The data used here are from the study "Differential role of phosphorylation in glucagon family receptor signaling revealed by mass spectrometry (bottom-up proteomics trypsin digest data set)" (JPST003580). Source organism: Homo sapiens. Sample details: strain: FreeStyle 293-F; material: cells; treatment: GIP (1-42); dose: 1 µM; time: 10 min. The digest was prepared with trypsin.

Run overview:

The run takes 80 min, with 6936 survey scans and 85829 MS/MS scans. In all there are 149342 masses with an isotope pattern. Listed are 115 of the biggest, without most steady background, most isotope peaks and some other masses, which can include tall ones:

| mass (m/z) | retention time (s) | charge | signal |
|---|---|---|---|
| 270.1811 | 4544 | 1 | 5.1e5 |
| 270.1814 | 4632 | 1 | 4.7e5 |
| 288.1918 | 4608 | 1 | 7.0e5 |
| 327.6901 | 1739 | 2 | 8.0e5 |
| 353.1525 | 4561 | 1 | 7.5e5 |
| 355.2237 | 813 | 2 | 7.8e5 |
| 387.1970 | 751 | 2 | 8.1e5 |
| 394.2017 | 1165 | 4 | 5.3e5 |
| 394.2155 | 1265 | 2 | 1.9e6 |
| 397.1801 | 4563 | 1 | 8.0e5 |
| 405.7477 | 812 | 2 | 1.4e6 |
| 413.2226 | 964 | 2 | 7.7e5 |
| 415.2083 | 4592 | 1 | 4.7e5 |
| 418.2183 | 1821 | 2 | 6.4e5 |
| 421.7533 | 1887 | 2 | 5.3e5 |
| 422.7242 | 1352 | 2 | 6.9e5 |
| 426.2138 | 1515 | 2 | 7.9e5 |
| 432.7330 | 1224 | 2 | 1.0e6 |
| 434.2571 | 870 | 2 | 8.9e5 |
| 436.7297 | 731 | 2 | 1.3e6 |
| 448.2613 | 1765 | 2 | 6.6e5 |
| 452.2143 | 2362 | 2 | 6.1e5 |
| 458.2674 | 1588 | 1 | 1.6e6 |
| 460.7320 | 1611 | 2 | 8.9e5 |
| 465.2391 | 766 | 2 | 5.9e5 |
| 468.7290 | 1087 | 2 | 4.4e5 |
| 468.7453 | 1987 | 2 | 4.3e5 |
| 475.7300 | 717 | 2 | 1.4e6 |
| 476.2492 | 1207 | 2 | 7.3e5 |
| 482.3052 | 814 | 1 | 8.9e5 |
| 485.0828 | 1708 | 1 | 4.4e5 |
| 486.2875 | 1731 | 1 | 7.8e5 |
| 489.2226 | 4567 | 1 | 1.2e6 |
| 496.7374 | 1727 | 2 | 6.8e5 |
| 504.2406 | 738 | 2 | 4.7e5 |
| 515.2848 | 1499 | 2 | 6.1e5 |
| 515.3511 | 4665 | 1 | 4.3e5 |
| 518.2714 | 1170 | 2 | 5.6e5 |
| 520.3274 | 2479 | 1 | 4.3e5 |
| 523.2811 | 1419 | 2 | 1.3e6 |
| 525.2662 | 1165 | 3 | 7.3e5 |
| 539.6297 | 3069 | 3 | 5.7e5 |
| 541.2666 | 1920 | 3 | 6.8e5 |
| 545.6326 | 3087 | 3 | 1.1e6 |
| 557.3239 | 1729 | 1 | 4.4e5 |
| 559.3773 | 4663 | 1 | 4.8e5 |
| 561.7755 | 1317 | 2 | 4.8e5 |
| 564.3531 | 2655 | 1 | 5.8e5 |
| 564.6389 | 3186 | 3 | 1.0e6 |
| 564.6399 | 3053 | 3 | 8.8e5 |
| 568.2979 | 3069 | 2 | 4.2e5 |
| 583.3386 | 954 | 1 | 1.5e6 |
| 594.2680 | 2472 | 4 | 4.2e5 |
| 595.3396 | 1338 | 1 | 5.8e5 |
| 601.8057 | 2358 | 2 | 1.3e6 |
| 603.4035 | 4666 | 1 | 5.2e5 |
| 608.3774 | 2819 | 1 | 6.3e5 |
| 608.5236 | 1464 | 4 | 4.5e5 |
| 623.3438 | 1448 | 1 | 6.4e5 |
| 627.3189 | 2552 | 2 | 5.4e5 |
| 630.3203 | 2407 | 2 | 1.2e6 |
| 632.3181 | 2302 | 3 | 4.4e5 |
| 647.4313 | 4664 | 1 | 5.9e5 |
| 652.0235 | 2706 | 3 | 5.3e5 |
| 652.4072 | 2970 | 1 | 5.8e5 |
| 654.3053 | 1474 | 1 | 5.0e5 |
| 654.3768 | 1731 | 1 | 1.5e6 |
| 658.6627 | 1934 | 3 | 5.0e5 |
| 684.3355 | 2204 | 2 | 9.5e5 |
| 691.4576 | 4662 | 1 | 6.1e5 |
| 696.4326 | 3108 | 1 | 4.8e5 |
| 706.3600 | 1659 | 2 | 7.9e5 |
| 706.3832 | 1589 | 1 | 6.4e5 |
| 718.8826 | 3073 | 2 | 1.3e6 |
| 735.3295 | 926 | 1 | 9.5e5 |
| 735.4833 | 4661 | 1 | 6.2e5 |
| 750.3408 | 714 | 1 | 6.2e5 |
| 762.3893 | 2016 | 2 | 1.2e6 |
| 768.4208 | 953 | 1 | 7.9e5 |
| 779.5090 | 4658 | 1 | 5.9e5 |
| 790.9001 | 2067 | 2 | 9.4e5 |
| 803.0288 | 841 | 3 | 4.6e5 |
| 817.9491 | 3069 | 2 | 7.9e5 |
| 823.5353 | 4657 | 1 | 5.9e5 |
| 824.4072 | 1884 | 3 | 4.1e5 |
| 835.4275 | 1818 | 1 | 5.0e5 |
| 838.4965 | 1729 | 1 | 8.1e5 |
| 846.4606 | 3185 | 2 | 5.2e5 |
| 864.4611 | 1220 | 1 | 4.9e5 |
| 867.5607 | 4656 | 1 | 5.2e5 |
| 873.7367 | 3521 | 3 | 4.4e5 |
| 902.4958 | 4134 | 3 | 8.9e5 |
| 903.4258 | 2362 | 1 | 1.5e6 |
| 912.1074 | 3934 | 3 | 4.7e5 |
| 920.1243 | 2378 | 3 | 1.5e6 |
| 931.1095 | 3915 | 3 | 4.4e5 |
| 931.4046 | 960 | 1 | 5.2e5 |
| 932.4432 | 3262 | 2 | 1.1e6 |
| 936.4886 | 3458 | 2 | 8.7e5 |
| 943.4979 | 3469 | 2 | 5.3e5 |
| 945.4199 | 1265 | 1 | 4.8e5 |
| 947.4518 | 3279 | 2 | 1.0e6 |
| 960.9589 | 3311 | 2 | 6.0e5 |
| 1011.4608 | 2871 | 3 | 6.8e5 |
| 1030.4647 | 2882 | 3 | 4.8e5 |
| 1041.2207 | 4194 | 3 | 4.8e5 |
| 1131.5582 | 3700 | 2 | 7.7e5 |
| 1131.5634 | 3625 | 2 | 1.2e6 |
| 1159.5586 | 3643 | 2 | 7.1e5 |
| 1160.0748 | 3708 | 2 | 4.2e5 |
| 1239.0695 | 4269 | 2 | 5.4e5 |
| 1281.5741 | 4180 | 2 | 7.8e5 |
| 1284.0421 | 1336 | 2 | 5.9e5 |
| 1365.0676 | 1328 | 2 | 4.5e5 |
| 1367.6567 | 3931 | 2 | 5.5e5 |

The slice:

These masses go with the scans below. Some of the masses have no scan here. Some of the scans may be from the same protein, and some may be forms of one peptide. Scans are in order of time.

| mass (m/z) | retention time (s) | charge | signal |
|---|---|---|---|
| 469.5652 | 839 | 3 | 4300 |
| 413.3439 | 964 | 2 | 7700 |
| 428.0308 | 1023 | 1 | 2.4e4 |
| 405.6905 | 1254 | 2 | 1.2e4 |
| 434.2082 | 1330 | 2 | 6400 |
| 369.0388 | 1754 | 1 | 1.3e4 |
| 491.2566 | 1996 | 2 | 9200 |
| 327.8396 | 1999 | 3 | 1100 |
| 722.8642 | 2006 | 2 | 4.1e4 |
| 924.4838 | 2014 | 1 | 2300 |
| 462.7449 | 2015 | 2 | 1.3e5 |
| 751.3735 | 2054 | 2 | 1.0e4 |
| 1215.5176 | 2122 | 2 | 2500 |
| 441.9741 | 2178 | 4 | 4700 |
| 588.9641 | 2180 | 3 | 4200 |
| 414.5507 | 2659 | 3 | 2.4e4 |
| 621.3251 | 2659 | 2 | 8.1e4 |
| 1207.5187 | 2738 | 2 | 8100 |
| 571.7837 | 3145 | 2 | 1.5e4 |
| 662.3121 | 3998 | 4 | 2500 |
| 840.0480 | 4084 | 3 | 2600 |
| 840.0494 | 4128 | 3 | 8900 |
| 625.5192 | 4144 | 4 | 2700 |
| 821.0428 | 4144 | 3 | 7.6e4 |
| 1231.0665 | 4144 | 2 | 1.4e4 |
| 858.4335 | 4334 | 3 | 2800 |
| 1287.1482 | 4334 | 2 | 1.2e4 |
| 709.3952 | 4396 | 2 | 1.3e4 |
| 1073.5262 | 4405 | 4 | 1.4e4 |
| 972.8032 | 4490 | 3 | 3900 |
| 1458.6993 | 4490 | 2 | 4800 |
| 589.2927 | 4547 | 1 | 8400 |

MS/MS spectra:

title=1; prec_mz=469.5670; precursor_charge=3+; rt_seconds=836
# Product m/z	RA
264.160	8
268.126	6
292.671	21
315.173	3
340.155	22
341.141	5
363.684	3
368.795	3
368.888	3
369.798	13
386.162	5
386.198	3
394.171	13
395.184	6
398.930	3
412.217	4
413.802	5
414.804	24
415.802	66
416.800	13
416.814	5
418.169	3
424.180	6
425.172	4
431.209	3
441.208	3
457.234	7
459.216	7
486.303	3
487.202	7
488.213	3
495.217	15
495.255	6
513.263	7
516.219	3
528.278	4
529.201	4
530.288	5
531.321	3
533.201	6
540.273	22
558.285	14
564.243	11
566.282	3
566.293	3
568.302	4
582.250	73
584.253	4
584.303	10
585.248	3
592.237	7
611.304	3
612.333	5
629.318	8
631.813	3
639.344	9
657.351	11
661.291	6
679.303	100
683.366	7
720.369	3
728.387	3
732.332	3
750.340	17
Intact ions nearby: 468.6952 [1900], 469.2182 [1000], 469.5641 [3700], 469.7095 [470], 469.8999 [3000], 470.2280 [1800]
Peptide: unassigned

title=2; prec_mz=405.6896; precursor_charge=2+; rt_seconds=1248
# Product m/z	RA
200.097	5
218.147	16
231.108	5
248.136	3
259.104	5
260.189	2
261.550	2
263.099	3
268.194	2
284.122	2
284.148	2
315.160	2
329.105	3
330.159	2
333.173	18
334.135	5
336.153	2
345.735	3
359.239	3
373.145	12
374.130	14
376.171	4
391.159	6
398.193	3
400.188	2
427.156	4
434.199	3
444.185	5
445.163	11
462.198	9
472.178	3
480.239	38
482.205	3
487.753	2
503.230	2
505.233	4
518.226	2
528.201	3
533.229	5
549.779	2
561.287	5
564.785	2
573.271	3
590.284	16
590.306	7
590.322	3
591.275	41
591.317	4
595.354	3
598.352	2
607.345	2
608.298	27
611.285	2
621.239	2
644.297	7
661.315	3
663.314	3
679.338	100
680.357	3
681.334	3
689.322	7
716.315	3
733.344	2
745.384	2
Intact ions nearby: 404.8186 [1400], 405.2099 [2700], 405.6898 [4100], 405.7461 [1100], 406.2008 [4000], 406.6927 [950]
Peptide: MAQFDAK (very strong, 99%)
Ion assignments: 679.338 = y(6); 591.275 = y(5)-17; 480.239 = y(4); 608.298 = y(5); 333.173 = y(3); 590.284 = y(5)-18; 218.147 = y(2); 391.159 = internal QFD; 334.135 = internal FDA; 263.099 = internal FD; 661.315 = y(6)-18; 315.160 = y(3)-18

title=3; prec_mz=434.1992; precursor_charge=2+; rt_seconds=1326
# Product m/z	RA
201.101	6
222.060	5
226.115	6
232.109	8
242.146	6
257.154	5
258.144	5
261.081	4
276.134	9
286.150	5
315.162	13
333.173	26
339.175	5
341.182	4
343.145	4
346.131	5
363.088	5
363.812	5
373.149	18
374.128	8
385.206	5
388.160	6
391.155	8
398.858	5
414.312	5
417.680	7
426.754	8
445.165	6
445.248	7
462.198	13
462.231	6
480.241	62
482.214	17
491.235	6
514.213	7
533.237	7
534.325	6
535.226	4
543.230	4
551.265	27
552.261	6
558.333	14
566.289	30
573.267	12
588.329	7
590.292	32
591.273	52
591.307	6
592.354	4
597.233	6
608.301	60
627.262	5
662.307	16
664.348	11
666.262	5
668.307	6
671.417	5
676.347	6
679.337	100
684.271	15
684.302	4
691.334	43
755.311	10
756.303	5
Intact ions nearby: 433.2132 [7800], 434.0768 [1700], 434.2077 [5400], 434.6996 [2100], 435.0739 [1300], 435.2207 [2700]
Relative to scan 2, this peptide measures about 57.02 Da heavier. Shared peaks include scan 2's y(3), y(4), y(5) and y(6).
Peptide: [Carbamidomethyl]-MAQFDAK (strong, 90%)
Ion assignments: 679.337 = y(6); 480.241 = y(4); 608.301 = y(5); 591.273 = y(5)-17; 590.292 = y(5)-18; 333.173 = y(3); 662.307 = y(6)-17; 315.162 = y(3)-18; 276.134 = internal QF; 391.155 = internal QFD; 232.109 = a(2); 388.160 = b(3); 462.231 = y(4)-18; 535.226 = b(4)

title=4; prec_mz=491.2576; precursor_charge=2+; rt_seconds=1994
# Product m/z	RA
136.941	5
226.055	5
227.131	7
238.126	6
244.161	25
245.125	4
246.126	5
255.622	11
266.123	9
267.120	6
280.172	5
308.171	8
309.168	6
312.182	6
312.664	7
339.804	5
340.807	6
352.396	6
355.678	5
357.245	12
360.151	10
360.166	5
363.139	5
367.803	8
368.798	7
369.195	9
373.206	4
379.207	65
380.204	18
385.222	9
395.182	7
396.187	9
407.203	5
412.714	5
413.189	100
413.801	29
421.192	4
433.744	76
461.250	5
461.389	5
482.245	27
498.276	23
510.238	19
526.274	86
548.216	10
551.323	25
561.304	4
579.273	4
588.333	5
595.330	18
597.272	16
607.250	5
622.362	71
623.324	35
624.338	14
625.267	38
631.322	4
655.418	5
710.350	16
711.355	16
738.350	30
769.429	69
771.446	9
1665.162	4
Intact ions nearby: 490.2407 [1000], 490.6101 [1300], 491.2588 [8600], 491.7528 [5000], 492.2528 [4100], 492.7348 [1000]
Peptide: DPFAH[Carbamidomethyl]LPK (strong, 90%)
Ion assignments: 413.189 = internal FAH[Carbamidomethyl]; 526.274 = internal FAH[Carbamidomethyl]L; 433.744 = y(7)^2+; 622.362 = y(5); 769.429 = y(6); 379.207 = internal AH[Carbamidomethyl]L; 625.267 = b(5); 623.324 = internal PFAH[Carbamidomethyl]L; 738.350 = b(6); 482.245 = precursor-18^2+; 551.323 = y(4); 244.161 = y(2); 510.238 = internal PFAH[Carbamidomethyl]; 597.272 = a(5); 357.245 = y(3); 360.151 = b(3); 385.222 = y(6)^2+; 266.123 = internal AH[Carbamidomethyl]; 308.171 = internal H[Carbamidomethyl]L; 238.126 = internal AH[Carbamidomethyl]-28; 280.172 = internal H[Carbamidomethyl]L-28; 607.250 = b(5)-18; 245.125 = internal PF

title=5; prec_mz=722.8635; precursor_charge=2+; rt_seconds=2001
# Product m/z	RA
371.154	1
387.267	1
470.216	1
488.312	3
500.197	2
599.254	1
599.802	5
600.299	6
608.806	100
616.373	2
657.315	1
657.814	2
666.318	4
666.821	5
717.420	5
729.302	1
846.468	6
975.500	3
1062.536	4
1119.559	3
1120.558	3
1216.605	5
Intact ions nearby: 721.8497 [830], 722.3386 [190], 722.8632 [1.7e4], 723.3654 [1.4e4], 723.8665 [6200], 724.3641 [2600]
Peptide: LDPGSEETQTLVR (very strong, 99%)
Ion assignments: 608.806 = y(11)^2+; 600.299 = y(11)-17^2+; 846.468 = y(7); 666.821 = y(12)^2+ iso1; 599.802 = y(11)-18^2+; 717.420 = y(6); 1216.605 = y(11); 1062.536 = y(9); 666.318 = y(12)^2+; 1120.558 = y(10) iso1; 1119.559 = y(10); 488.312 = y(4); 975.500 = y(8); 616.373 = y(5); 500.197 = internal PGSEE; 657.814 = y(12)-17^2+; 657.315 = y(12)-18^2+; 599.254 = b(6); 470.216 = b(5); 387.267 = y(3); 371.154 = internal PGSE

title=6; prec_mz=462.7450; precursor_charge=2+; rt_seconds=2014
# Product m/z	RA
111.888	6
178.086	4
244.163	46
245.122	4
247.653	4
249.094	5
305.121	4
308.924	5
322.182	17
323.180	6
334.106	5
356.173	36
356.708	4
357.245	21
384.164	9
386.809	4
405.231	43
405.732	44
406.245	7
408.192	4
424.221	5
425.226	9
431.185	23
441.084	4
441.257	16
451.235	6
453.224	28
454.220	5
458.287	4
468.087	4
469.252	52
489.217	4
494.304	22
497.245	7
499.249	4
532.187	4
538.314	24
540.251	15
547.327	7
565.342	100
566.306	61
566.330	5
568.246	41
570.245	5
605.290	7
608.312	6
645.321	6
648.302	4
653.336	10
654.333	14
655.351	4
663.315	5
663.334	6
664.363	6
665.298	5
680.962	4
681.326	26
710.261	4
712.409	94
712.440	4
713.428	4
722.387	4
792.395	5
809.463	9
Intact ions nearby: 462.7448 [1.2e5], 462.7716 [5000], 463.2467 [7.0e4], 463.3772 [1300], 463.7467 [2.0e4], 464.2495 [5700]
Compared with scan 4, this peptide measures about 57.03 Da lighter. The peaks in common include that scan's y(2) and y(3). Moved by the same mass: that scan's b(5) to 568.246, b(6) to 681.326, y(4) to 494.304, y(5) to 565.342, y(6) to 712.409.
Peptide: DPFAHLPK (very strong, 99%)
Ion assignments: 565.342 = y(5); 712.409 = y(6); 566.306 = internal PFAHL; 469.252 = internal FAHL; 244.163 = y(2); 405.732 = y(7)^2+ iso1; 405.231 = y(7)^2+; 568.246 = b(5); 681.326 = b(6); 431.185 = b(4); 494.304 = y(4); 357.245 = y(3); 322.182 = internal AHL; 540.251 = a(5); 653.336 = a(6); 809.463 = y(7); 663.315 = b(6)-18; 247.653 = y(4)^2+; 356.708 = y(6)^2+

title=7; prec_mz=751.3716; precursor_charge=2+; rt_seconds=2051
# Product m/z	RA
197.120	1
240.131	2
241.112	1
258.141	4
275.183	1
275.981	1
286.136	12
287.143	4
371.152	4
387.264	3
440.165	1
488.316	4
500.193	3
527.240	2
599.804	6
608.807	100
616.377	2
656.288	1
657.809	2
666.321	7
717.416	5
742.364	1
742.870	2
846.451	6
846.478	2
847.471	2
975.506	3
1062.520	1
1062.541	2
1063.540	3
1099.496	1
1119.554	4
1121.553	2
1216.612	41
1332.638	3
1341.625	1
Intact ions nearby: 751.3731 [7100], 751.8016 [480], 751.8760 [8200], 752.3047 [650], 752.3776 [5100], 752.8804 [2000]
Compared with scan 5, the neutral mass is about 57.02 Da heavier. Shared peaks include that scan's y(6), y(7), y(8), y(9), y(10), y(11), y(11)^2+ and y(12)^2+. Shifted by that mass: that scan's b(5) to 527.240.
Peptide: [Carbamidomethyl]-LDPGSEETQTLVR (strong, 85%); or anything else (very weak, 15%)
Ion assignments: 608.807 = y(11)^2+; 1216.612 = y(11); 286.136 = b(2); 666.321 = y(12)^2+; 599.804 = y(11)-18^2+; 717.416 = y(6); 1119.554 = y(10); 258.141 = a(2); 488.316 = y(4); 371.152 = internal PGSE; 387.264 = y(3); 975.506 = y(8); 500.193 = internal PGSEE; 616.377 = y(5); 1062.541 = y(9); 527.240 = b(5); 657.809 = y(12)-17^2+; 846.478 = y(7); 742.870 = precursor-17^2+; 656.288 = b(6); 742.364 = precursor-18^2+

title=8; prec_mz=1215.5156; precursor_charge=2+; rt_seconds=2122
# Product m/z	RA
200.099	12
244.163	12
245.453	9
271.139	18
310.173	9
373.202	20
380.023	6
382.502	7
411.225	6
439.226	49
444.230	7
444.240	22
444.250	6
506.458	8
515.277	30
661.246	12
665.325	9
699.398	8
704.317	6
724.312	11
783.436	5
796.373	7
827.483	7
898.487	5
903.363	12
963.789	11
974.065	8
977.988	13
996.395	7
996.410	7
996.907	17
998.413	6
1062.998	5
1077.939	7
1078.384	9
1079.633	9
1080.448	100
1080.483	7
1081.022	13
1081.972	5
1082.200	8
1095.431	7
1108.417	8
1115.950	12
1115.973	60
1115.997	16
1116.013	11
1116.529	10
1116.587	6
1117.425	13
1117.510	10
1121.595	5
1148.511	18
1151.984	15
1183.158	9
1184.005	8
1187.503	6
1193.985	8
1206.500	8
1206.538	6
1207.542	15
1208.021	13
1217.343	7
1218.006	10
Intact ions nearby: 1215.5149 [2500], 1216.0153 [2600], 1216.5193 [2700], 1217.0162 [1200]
Peptide: [Carbamidomethyl]-AAAPAPEEEM[Oxidation]DEC[Carbamidomethyl]EQALAAEPK (weak, 40%); or anything else (weak, 60%)
Ion assignments: 1080.448 = y(19)^2+; 1115.973 = y(20)^2+; 439.226 = b(5); 515.277 = y(5); 444.240 = y(4); 373.202 = y(3); 271.139 = b(3); 244.163 = y(2); 200.099 = b(2); 1116.529 = y(10); 665.325 = b(7); 699.398 = y(7); 1206.500 = precursor-18^2+; 996.410 = y(17)^2+

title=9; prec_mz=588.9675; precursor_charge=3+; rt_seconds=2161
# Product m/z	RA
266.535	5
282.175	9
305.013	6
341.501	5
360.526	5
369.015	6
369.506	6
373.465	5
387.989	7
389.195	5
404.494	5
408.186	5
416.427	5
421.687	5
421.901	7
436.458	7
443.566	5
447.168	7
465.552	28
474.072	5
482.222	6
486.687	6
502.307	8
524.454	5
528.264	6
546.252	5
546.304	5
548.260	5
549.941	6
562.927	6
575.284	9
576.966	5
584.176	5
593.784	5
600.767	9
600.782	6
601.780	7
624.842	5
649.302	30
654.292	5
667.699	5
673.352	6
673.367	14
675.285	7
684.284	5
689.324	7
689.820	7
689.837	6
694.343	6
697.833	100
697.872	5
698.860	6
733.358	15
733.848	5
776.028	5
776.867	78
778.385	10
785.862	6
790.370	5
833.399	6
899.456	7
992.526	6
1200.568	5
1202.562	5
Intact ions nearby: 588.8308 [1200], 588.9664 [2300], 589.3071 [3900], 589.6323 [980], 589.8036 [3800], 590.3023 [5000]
Peptide: VLSAPPHFH[Carbamidomethyl]FGQTNR (very weak, 20%); or VLSAPPH[Carbamidomethyl]FHFGQTNR (very weak, 15%); or anything else (moderate, 65%)
Ion assignments under the best match: 697.833 = y(11)^2+; 776.867 = y(13)^2+; 649.302 = y(10)^2+; 733.358 = y(12)^2+; 575.284 = y(5); 282.175 = b(3)-18; 689.820 = y(11)-17^2+ iso1; 689.324 = y(11)-17^2+; 600.782 = y(9)^2+; 833.399 = y(14)^2+; 1200.568 = y(9)

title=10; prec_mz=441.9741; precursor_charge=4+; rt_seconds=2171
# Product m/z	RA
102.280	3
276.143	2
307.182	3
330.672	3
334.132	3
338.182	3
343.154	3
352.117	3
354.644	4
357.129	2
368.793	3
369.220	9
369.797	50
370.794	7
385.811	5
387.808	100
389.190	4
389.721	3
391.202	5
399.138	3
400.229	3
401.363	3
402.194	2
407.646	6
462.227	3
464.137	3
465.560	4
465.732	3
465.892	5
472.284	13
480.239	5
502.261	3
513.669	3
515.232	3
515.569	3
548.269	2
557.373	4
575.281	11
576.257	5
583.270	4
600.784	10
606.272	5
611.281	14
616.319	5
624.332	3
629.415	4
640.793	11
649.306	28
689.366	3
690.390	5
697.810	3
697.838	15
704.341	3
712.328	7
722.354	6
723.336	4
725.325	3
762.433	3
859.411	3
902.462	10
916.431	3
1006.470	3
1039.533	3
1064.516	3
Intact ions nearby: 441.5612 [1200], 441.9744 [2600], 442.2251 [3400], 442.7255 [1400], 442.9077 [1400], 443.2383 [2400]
Peptide: VLSAPPH[Carbamidomethyl]FHFGQTNR (weak, 60%); or VLSAPPHFH[Carbamidomethyl]FGQTNR (very weak, 15%); or anything else (very weak, 25%)
Ion assignments under the best match: 649.306 = y(10)^2+; 697.838 = y(11)^2+; 575.281 = y(5); 640.793 = y(10)-17^2+; 600.784 = y(9)^2+; 722.354 = y(6); 465.892 = y(11)^3+ iso1; 465.560 = y(11)^3+; 723.336 = internal PH[Carbamidomethyl]FHF; 389.190 = internal PPH[Carbamidomethyl]; 1006.470 = y(8); 704.341 = y(6)-18; 859.411 = y(7)

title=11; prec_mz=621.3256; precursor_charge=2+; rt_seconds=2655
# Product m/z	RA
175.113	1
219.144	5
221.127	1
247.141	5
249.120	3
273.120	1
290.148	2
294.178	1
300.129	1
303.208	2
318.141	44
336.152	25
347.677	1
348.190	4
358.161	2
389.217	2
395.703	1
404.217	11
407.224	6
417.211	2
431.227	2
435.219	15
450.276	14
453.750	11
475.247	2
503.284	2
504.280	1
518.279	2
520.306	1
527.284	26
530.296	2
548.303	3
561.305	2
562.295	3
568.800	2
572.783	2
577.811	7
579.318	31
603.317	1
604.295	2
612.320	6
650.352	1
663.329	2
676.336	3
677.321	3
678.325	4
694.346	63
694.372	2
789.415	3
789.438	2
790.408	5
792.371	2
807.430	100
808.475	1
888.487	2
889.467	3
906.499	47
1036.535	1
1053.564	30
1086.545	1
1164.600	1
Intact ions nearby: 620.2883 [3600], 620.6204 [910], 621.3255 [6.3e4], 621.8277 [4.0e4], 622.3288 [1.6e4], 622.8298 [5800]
Peptide: STFVLDEFKR (very strong, 99%)
Ion assignments: 807.430 = y(6); 694.346 = y(5); 906.499 = y(7); 318.141 = b(3)-18; 579.318 = y(4); 1053.564 = y(8); 527.284 = y(8)^2+; 336.152 = b(3); 435.219 = b(4); 450.276 = y(3); 453.750 = y(7)^2+; 404.217 = y(6)^2+; 577.811 = y(9)^2+; 407.224 = a(4); 612.320 = precursor-18^2+; 790.408 = y(6)-17; 247.141 = internal FV; 348.190 = internal TFV; 789.415 = y(6)-18; 562.295 = y(4)-17; 889.467 = y(7)-17; 548.303 = b(5); 676.336 = y(5)-18; 249.120 = internal TF; 677.321 = y(5)-17; 417.211 = b(4)-18; 561.305 = y(4)-18; 888.487 = y(7)-18; 303.208 = y(2); 792.371 = b(7); 568.800 = y(9)-18^2+; 663.329 = b(6); 518.279 = y(8)-18^2+; 530.296 = b(5)-18; 221.127 = internal TF-28; 347.677 = y(5)^2+; 520.306 = a(5); 395.703 = y(6)-17^2+; 1036.535 = y(8)-17

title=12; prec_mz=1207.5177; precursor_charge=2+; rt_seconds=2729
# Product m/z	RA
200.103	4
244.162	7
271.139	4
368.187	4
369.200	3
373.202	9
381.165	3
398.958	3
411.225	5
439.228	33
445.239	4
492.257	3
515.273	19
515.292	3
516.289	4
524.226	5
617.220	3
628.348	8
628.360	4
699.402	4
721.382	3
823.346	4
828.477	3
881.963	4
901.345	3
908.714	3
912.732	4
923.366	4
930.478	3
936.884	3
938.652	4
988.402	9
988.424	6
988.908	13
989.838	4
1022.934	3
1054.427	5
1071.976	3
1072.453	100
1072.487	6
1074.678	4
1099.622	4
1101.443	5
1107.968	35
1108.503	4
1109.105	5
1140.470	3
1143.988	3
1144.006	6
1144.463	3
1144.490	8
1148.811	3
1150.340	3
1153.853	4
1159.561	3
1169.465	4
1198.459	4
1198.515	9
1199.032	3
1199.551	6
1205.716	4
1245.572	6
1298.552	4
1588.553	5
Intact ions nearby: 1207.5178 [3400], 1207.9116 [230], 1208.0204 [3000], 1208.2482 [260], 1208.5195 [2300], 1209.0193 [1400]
Peptide: [Carbamidomethyl]-AAAPAPEEEMDEC[Carbamidomethyl]EQALAAEPK (weak, 40%); or anything else (weak, 60%)
Ion assignments: 1072.453 = y(19)^2+; 1107.968 = y(20)^2+; 439.228 = b(5); 373.202 = y(3); 1198.515 = precursor-18^2+; 244.162 = y(2); 988.424 = y(17)^2+; 1245.572 = y(11); 1054.427 = b(10); 368.187 = b(4); 200.103 = b(2); 1169.465 = b(11); 699.402 = y(7); 271.139 = b(3); 628.360 = y(6); 515.292 = y(5); 1199.032 = precursor-17^2+

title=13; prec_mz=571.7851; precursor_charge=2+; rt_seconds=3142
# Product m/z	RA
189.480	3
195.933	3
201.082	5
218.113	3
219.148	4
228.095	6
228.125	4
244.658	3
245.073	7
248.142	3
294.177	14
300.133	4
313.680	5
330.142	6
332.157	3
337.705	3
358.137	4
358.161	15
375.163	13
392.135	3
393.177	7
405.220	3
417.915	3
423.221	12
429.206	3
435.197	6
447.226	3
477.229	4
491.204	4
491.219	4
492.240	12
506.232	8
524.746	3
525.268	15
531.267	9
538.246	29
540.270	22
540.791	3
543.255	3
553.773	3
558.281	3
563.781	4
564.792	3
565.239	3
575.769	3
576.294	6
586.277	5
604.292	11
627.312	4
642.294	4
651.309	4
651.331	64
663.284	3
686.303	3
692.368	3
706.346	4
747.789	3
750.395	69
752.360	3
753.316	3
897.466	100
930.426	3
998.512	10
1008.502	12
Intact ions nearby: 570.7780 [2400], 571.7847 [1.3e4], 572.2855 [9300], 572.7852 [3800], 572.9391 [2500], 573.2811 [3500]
Peptide: [Carbamidomethyl]-STFVLDEFK (strong, 85%); or anything else (very weak, 15%)
Ion assignments: 897.466 = y(7); 750.395 = y(6); 651.331 = y(5); 538.246 = y(4); 358.161 = internal LDE; 294.177 = y(2); 375.163 = b(3)-18; 492.240 = b(4); 423.221 = y(3); 998.512 = y(8); 245.073 = internal DE; 393.177 = b(3); 228.095 = b(2)-18; 218.113 = a(2)

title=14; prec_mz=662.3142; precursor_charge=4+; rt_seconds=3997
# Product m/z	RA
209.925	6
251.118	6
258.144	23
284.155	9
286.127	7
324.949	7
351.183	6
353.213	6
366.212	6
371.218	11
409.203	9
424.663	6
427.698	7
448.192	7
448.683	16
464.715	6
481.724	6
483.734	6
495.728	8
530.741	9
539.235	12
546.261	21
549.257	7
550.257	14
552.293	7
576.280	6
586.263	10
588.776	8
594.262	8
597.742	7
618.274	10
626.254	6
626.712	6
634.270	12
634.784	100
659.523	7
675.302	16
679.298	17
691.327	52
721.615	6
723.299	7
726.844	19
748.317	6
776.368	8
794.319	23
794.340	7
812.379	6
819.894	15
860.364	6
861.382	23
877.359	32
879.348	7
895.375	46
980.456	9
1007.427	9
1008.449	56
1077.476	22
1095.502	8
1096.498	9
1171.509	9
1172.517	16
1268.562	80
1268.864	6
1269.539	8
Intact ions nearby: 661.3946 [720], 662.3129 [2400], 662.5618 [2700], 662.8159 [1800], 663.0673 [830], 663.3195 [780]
Peptide: [Carbamidomethyl]-KYSNEDTLSVALPYFWEHFDK (weak, 60%); or anything else (weak, 40%)
Ion assignments: 634.784 = y(9)^2+; 1268.562 = y(9); 1008.449 = b(8); 691.327 = y(10)^2+; 895.375 = b(7); 877.359 = b(7)-18; 258.144 = internal SVA; 794.319 = b(6); 861.382 = y(6); 1077.476 = b(9)-18; 546.261 = y(4); 726.844 = y(11)^2+; 679.298 = b(5); 675.302 = y(5); 819.894 = b(14)^2+; 550.257 = b(4); 539.235 = b(9)-18^2+; 586.263 = y(8)^2+; 409.203 = y(3); 1171.509 = y(8); 980.456 = a(8); 588.776 = b(10)-18^2+; 594.262 = internal PYFW; 776.368 = y(12)^2+; 495.728 = b(8)-18^2+; 448.192 = b(7)^2+; 860.364 = internal PYFWEH; 626.254 = internal YFWE

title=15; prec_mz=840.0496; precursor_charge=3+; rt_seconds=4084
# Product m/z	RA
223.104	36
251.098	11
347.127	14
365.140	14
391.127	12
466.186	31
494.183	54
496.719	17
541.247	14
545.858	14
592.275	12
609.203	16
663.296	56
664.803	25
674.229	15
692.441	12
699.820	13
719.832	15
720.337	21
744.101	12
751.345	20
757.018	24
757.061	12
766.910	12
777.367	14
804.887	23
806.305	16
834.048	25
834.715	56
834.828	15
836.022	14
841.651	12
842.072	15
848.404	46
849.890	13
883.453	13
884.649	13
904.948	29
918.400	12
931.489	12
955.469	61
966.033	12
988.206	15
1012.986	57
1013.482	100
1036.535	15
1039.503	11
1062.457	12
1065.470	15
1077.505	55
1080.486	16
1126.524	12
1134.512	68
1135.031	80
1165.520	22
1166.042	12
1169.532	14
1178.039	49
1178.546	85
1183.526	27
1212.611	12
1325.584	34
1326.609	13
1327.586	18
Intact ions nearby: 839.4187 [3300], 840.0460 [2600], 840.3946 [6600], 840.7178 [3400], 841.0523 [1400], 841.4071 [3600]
Peptide: YSNEDTLSVALPYFWEH[Carbamidomethyl]FDK (weak, 50%); or YSNEDTLSVALPYFWE[Carbamidomethyl]HFDK (very weak, 10%); or YSNEDTLSVALPYFWEHFD[Carbamidomethyl]K (very weak, 10%); or anything else (very weak, 30%)
Ion assignments under the best match: 1013.482 = y(16)^2+ iso1; 1178.546 = y(19)^2+ iso1; 1134.512 = y(18)^2+; 955.469 = y(15)^2+; 1012.986 = y(16)^2+; 663.296 = y(9)^2+; 1077.505 = y(17)^2+; 494.183 = b(4); 1178.039 = y(19)^2+; 848.404 = y(13)^2+; 223.104 = a(2); 1325.584 = y(9); 466.186 = a(4); 904.948 = y(14)^2+; 834.048 = precursor-18^3+; 804.887 = y(12)^2+; 720.337 = y(10)^2+ iso1; 609.203 = b(5); 1080.486 = b(10); 806.305 = b(7)-17; 719.832 = y(10)^2+; 1065.470 = y(7); 347.127 = b(3)-18; 365.140 = b(3); 1169.532 = y(19)-17^2+; 918.400 = y(6); 1062.457 = b(10)-18; 251.098 = b(2)

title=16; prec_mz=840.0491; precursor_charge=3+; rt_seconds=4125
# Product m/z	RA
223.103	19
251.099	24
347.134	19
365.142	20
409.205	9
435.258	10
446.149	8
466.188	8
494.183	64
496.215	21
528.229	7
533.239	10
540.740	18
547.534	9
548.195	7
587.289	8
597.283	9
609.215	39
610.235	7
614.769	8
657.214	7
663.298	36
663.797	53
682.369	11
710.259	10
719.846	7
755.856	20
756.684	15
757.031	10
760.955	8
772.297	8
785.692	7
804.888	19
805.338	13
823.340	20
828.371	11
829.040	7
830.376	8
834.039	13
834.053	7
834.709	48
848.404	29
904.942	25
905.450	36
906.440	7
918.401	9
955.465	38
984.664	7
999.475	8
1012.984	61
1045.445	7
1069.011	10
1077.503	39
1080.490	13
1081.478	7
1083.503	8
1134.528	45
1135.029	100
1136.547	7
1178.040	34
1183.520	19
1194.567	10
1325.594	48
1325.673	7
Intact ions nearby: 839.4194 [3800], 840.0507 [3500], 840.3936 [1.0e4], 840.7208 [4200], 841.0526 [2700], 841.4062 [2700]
Peptide: YSNEDTLSVALPYFWEH[Carbamidomethyl]FDK (weak, 60%); or YSNEDTLSVALPYFWE[Carbamidomethyl]HFDK (very weak, 15%); or anything else (very weak, 25%)
Ion assignments under the best match: 1135.029 = y(18)^2+ iso1; 494.183 = b(4); 1012.984 = y(16)^2+; 663.797 = y(9)^2+ iso1; 1325.594 = y(9); 1134.528 = y(18)^2+; 609.215 = b(5); 1077.503 = y(17)^2+; 955.465 = y(15)^2+; 905.450 = y(14)^2+ iso1; 663.298 = y(9)^2+; 1178.040 = y(19)^2+; 848.404 = y(13)^2+; 904.942 = y(14)^2+; 251.099 = b(2); 823.340 = b(7); 365.142 = b(3); 223.103 = a(2); 804.888 = y(12)^2+; 347.134 = b(3)-18; 756.684 = y(18)^3+; 1080.490 = b(10); 805.338 = b(7)-18; 533.239 = y(7)^2+; 710.259 = b(6); 409.205 = y(3); 918.401 = y(6); 614.769 = y(8)^2+; 466.188 = a(4); 446.149 = internal SNED; 719.846 = y(10)^2+; 785.692 = y(19)^3+; 834.053 = precursor-18^3+

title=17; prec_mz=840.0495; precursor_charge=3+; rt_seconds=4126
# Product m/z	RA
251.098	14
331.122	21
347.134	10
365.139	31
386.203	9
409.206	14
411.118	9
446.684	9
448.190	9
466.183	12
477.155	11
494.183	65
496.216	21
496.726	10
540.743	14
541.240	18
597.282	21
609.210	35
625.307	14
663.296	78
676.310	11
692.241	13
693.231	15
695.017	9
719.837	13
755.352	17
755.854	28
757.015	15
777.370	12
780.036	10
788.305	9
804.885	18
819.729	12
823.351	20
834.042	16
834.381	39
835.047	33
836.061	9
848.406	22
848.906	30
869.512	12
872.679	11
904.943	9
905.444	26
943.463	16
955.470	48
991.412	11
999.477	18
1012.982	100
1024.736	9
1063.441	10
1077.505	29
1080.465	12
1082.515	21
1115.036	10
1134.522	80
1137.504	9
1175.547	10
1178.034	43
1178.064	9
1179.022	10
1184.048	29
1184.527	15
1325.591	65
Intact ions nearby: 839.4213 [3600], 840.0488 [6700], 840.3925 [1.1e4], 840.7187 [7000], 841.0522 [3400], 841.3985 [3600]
Peptide: YSNEDTLSVALPYFWEH[Carbamidomethyl]FDK (weak, 55%); or YSNEDTLSVALPYFWE[Carbamidomethyl]HFDK (very weak, 15%); or anything else (very weak, 30%)
Ion assignments under the best match: 1012.982 = y(16)^2+; 1134.522 = y(18)^2+; 663.296 = y(9)^2+; 494.183 = b(4); 1325.591 = y(9); 955.470 = y(15)^2+; 834.381 = precursor-17^3+; 609.210 = b(5); 365.139 = b(3); 848.906 = y(13)^2+ iso1; 1077.505 = y(17)^2+; 755.854 = y(11)^2+ iso1; 848.406 = y(13)^2+; 331.122 = internal SNE; 823.351 = b(7); 804.885 = y(12)^2+; 755.352 = y(11)^2+; 834.042 = precursor-18^3+; 693.231 = b(6)-17; 251.098 = b(2); 409.206 = y(3); 719.837 = y(10)^2+; 692.241 = b(6)-18; 1080.465 = b(10); 991.412 = b(9)-18; 477.155 = b(4)-17; 1063.441 = b(10)-17; 1175.547 = b(11)-18; 347.134 = b(3)-18; 904.943 = y(14)^2+; 1178.064 = y(19)^2+

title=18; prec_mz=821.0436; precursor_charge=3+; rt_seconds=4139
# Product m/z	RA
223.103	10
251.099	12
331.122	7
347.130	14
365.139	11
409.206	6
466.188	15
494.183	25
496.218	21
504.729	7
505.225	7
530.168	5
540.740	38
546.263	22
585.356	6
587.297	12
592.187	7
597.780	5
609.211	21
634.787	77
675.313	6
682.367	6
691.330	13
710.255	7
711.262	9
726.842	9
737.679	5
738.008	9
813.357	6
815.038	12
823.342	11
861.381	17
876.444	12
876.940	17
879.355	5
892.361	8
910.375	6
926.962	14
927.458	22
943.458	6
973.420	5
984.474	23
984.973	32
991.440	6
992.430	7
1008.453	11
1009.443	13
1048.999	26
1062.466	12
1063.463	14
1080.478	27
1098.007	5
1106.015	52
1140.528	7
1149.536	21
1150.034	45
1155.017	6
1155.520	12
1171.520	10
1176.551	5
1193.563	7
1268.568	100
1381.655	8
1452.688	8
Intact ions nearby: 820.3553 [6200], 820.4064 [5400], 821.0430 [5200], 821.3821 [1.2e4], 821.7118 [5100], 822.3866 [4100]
Peptide: YSNEDTLSVALPYFWEHFDK (very strong, 99%)
Ion assignments: 1268.568 = y(9); 634.787 = y(9)^2+; 1106.015 = y(18)^2+; 1150.034 = y(19)^2+ iso1; 984.973 = y(16)^2+ iso1; 1080.478 = b(10); 1048.999 = y(17)^2+; 494.183 = b(4); 984.474 = y(16)^2+; 927.458 = y(15)^2+ iso1; 546.263 = y(4); 609.211 = b(5); 496.218 = y(7)-17^2+; 1149.536 = y(19)^2+; 861.381 = y(6); 876.940 = y(14)^2+ iso1; 466.188 = a(4); 926.962 = y(15)^2+; 347.130 = b(3)-18; 1063.463 = b(10)-17; 691.330 = y(10)^2+; 1009.443 = b(9); 1062.466 = b(10)-18; 251.099 = b(2); 876.444 = y(14)^2+; 815.038 = precursor-18^3+; 365.139 = b(3); 1008.453 = y(7); 823.342 = b(7); 1171.520 = y(8); 223.103 = a(2); 726.842 = y(11)^2+; 738.008 = y(18)^3+ iso1; 1381.655 = y(10); 1452.688 = y(11); 892.361 = b(8)-18; 710.255 = b(6); 1140.528 = y(19)-18^2+; 504.729 = y(7)^2+; 1193.563 = b(11); 331.122 = internal SNE; 592.187 = b(5)-17; 409.206 = y(3); 675.313 = y(5); 991.440 = b(9)-18; 910.375 = b(8); 737.679 = y(18)^3+; 1176.551 = b(11)-17

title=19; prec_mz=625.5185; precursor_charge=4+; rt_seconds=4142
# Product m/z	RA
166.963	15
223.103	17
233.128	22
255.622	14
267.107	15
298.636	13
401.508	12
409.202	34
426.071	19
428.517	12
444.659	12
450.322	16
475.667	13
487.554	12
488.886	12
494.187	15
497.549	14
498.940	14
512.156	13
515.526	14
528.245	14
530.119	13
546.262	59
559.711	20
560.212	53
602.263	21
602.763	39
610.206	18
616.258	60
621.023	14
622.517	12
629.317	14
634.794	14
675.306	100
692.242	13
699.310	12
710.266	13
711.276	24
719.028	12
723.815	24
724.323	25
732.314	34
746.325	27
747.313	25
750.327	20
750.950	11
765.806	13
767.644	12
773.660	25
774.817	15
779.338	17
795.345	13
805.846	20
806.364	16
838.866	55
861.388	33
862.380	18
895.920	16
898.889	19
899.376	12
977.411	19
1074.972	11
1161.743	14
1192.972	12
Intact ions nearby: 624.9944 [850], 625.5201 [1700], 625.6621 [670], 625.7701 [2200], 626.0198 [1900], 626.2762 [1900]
Peptide: not identified

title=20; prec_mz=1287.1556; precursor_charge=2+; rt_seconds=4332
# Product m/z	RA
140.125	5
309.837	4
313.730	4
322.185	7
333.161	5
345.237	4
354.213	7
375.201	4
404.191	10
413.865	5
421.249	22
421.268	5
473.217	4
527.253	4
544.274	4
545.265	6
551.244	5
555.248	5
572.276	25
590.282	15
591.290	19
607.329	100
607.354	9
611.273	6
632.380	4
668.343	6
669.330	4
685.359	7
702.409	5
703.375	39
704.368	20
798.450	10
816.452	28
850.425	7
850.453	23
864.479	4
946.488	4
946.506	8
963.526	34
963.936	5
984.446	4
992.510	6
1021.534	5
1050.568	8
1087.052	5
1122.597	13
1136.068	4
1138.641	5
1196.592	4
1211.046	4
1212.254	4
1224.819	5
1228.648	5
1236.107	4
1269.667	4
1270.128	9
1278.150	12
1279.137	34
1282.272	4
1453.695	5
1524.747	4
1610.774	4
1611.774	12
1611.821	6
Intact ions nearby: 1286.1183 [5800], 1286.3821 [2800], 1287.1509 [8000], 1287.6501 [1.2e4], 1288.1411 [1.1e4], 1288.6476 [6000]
Peptide: NAFASVILFGTNNSSSISGVWVFR (very strong, 99%)
Ion assignments: 607.329 = y(4); 703.375 = b(7); 963.526 = b(9); 816.452 = b(8); 572.276 = b(6)-18; 850.453 = y(7); 421.249 = y(3); 590.282 = b(6); 1278.150 = precursor-18^2+; 404.191 = b(4); 798.450 = b(8)-18; 1050.568 = y(9); 946.506 = b(9)-17; 685.359 = b(7)-18; 322.185 = y(2); 992.510 = y(18)^2+; 1610.774 = b(16); 473.217 = b(5)-18

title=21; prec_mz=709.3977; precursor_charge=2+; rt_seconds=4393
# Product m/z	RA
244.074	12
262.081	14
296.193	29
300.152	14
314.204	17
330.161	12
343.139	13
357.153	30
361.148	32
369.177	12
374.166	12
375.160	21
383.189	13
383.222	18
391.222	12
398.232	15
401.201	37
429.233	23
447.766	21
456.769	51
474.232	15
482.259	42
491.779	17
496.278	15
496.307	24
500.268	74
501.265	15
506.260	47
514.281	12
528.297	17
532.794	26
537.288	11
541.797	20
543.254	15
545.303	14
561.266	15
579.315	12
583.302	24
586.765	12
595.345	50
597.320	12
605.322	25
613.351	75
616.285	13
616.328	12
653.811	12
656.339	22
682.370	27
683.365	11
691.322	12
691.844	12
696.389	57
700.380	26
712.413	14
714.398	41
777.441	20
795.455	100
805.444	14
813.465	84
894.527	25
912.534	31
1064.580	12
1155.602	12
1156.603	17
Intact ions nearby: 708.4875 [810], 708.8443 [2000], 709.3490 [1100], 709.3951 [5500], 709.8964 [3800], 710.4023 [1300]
Peptide: VTLADITVVC[Carbamidomethyl]TLL (very strong, 99%)
Ion assignments: 795.455 = b(8)-18; 813.465 = b(8); 613.351 = b(6); 500.268 = b(5); 696.389 = b(7)-18; 595.345 = b(6)-18; 506.260 = y(4); 482.259 = b(5)-18; 714.398 = b(7); 401.201 = internal TLAD; 361.148 = internal VC[Carbamidomethyl]T; 912.534 = b(9); 296.193 = b(3)-18; 605.322 = y(5); 894.527 = b(9)-18; 429.233 = internal DITV; 314.204 = b(3); 1156.603 = b(11)-18 iso1; 474.232 = internal VC[Carbamidomethyl]TL; 300.152 = internal LAD; 805.444 = y(7); 343.139 = internal VC[Carbamidomethyl]T-18; 1155.602 = b(11)-18; 330.161 = internal DIT

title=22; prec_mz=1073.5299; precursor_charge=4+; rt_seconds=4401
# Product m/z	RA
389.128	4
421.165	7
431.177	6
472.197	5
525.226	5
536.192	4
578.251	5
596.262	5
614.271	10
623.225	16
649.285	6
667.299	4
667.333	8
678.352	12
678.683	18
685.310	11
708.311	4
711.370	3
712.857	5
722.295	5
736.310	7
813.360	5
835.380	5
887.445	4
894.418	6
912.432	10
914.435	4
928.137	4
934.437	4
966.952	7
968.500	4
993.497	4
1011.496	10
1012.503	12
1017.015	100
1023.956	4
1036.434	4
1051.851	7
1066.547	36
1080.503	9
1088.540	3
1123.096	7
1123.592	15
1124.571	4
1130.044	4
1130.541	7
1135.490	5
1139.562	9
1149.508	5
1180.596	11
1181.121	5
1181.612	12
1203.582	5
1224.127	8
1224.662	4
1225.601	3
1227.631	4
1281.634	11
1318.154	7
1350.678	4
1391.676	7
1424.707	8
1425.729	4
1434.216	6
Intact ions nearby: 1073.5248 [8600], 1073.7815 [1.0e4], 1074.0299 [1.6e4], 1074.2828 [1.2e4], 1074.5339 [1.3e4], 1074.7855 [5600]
Peptide: GSTPEAAAQVVQWVSFADSDIVPPASTWVFPTLGIMHHNK (strong, 90%)
Ion assignments: 1017.015 = y(18)^2+; 1066.547 = y(19)^2+; 678.683 = y(18)^3+ iso1; 1123.592 = y(20)^2+ iso1; 1012.503 = b(11) iso1; 678.352 = y(18)^3+; 685.310 = b(8); 1180.596 = y(21)^2+; 1281.634 = y(23)^2+; 1011.496 = b(11); 912.432 = b(10); 614.271 = b(7); 1139.562 = b(12); 1424.707 = b(14); 1224.127 = y(22)^2+; 421.165 = internal SFAD; 1123.096 = y(20)^2+; 649.285 = y(5)-17; 894.418 = b(10)-18; 1434.216 = y(26)^2+; 431.177 = internal DSDI; 596.262 = b(7)-18; 525.226 = b(6)-18; 472.197 = b(5); 813.360 = b(9); 993.497 = b(11)-18; 968.500 = y(17)^2+; 389.128 = internal ADSD; 667.299 = b(8)-18; 711.370 = y(19)^3+

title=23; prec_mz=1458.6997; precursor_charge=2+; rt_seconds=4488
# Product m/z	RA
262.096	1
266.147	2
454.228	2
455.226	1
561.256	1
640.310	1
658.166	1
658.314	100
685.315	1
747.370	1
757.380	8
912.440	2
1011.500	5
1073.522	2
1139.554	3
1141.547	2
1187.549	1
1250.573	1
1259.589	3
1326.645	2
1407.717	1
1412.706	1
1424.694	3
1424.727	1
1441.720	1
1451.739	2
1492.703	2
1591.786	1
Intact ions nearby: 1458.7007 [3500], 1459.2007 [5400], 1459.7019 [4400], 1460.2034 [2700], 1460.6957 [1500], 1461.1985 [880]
Compared with scan 22, the neutral mass is about 1374.71 Da lighter. The peaks in common include that scan's b(8), b(10), b(11), b(12) and b(14).
Peptide: GSTPEAAAQVVQWVSFADSDIVPPASTW (strong, 90%)
Ion assignments: 658.314 = y(6); 757.380 = y(7); 1011.500 = b(11); 1139.554 = b(12); 1492.703 = y(14); 912.440 = b(10); 454.228 = internal PPAST; 266.147 = internal PPA; 1187.549 = y(11); 561.256 = y(5); 685.315 = b(8); 1407.717 = b(14)-17; 640.310 = y(6)-18; 1424.727 = b(14); 1591.786 = y(15)

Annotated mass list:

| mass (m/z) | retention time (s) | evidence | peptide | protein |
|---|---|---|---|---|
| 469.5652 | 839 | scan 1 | unassigned | - |
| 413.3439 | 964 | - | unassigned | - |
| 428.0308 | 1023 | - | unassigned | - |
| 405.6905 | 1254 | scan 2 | MAQFDAK | EEF1G |
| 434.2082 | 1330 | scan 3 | [Carbamidomethyl]-MAQFDAK | EEF1G |
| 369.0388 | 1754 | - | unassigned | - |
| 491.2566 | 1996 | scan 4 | DPFAH[Carbamidomethyl]LPK | EEF1G |
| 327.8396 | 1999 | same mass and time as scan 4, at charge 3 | DPFAH[Carbamidomethyl]LPK | EEF1G |
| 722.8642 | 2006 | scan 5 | LDPGSEETQTLVR | EEF1G |
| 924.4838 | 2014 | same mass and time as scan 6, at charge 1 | DPFAHLPK | EEF1G |
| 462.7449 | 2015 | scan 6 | DPFAHLPK | EEF1G |
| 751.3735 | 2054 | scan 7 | [Carbamidomethyl]-LDPGSEETQTLVR | EEF1G |
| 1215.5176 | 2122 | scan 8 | [Carbamidomethyl]-AAAPAPEEEM[Oxidation]DEC[Carbamidomethyl]EQALAAEPK (only a guess) | EEF1G, if the peptide is right |
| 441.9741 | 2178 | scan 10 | VLSAPPH[Carbamidomethyl]FHFGQTNR (uncertain) | EEF1G, if the peptide is right |
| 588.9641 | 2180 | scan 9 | VLSAPPHFH[Carbamidomethyl]FGQTNR (only a guess) | EEF1G, if the peptide is right |
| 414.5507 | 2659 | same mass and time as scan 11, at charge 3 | STFVLDEFKR | EEF1G |
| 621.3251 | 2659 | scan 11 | STFVLDEFKR | EEF1G |
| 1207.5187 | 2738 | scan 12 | [Carbamidomethyl]-AAAPAPEEEMDEC[Carbamidomethyl]EQALAAEPK (only a guess) | EEF1G, if the peptide is right |
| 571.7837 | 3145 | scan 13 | [Carbamidomethyl]-STFVLDEFK | EEF1G |
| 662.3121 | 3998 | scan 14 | [Carbamidomethyl]-KYSNEDTLSVALPYFWEHFDK (uncertain) | EEF1G, if the peptide is right |
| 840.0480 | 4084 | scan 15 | YSNEDTLSVALPYFWEH[Carbamidomethyl]FDK (uncertain) | EEF1G, if the peptide is right |
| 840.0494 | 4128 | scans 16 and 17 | YSNEDTLSVALPYFWEH[Carbamidomethyl]FDK (uncertain) | EEF1G, if the peptide is right |
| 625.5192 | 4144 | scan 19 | unassigned | - |
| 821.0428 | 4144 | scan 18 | YSNEDTLSVALPYFWEHFDK | EEF1G |
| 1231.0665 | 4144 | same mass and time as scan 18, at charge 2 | YSNEDTLSVALPYFWEHFDK | EEF1G |
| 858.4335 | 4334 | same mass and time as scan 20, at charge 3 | NAFASVILFGTNNSSSISGVWVFR | EEF1G |
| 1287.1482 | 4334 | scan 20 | NAFASVILFGTNNSSSISGVWVFR | EEF1G |
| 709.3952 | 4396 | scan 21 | VTLADITVVC[Carbamidomethyl]TLL | EEF1G |
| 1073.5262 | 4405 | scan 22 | GSTPEAAAQVVQWVSFADSDIVPPASTWVFPTLGIMHHNK | EEF1G |
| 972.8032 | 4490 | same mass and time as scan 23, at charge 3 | GSTPEAAAQVVQWVSFADSDIVPPASTW | EEF1G |
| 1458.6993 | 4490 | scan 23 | GSTPEAAAQVVQWVSFADSDIVPPASTW | EEF1G |
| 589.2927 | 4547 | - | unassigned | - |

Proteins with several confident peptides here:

- Scans 2, 3, 4, 5, 6, 7, 11, 13, 18, 20, 21, 22 and 23: 10 peptides of Elongation factor 1-gamma (EEF1G, P26641). These scans cover residues 86-125, 157-169, 213-219, 278-295, 297-316, 355-378 and 402-414 of its 437 residues. Scans 8, 9, 10, 12, 14, 15, 16 and 17 may belong here too.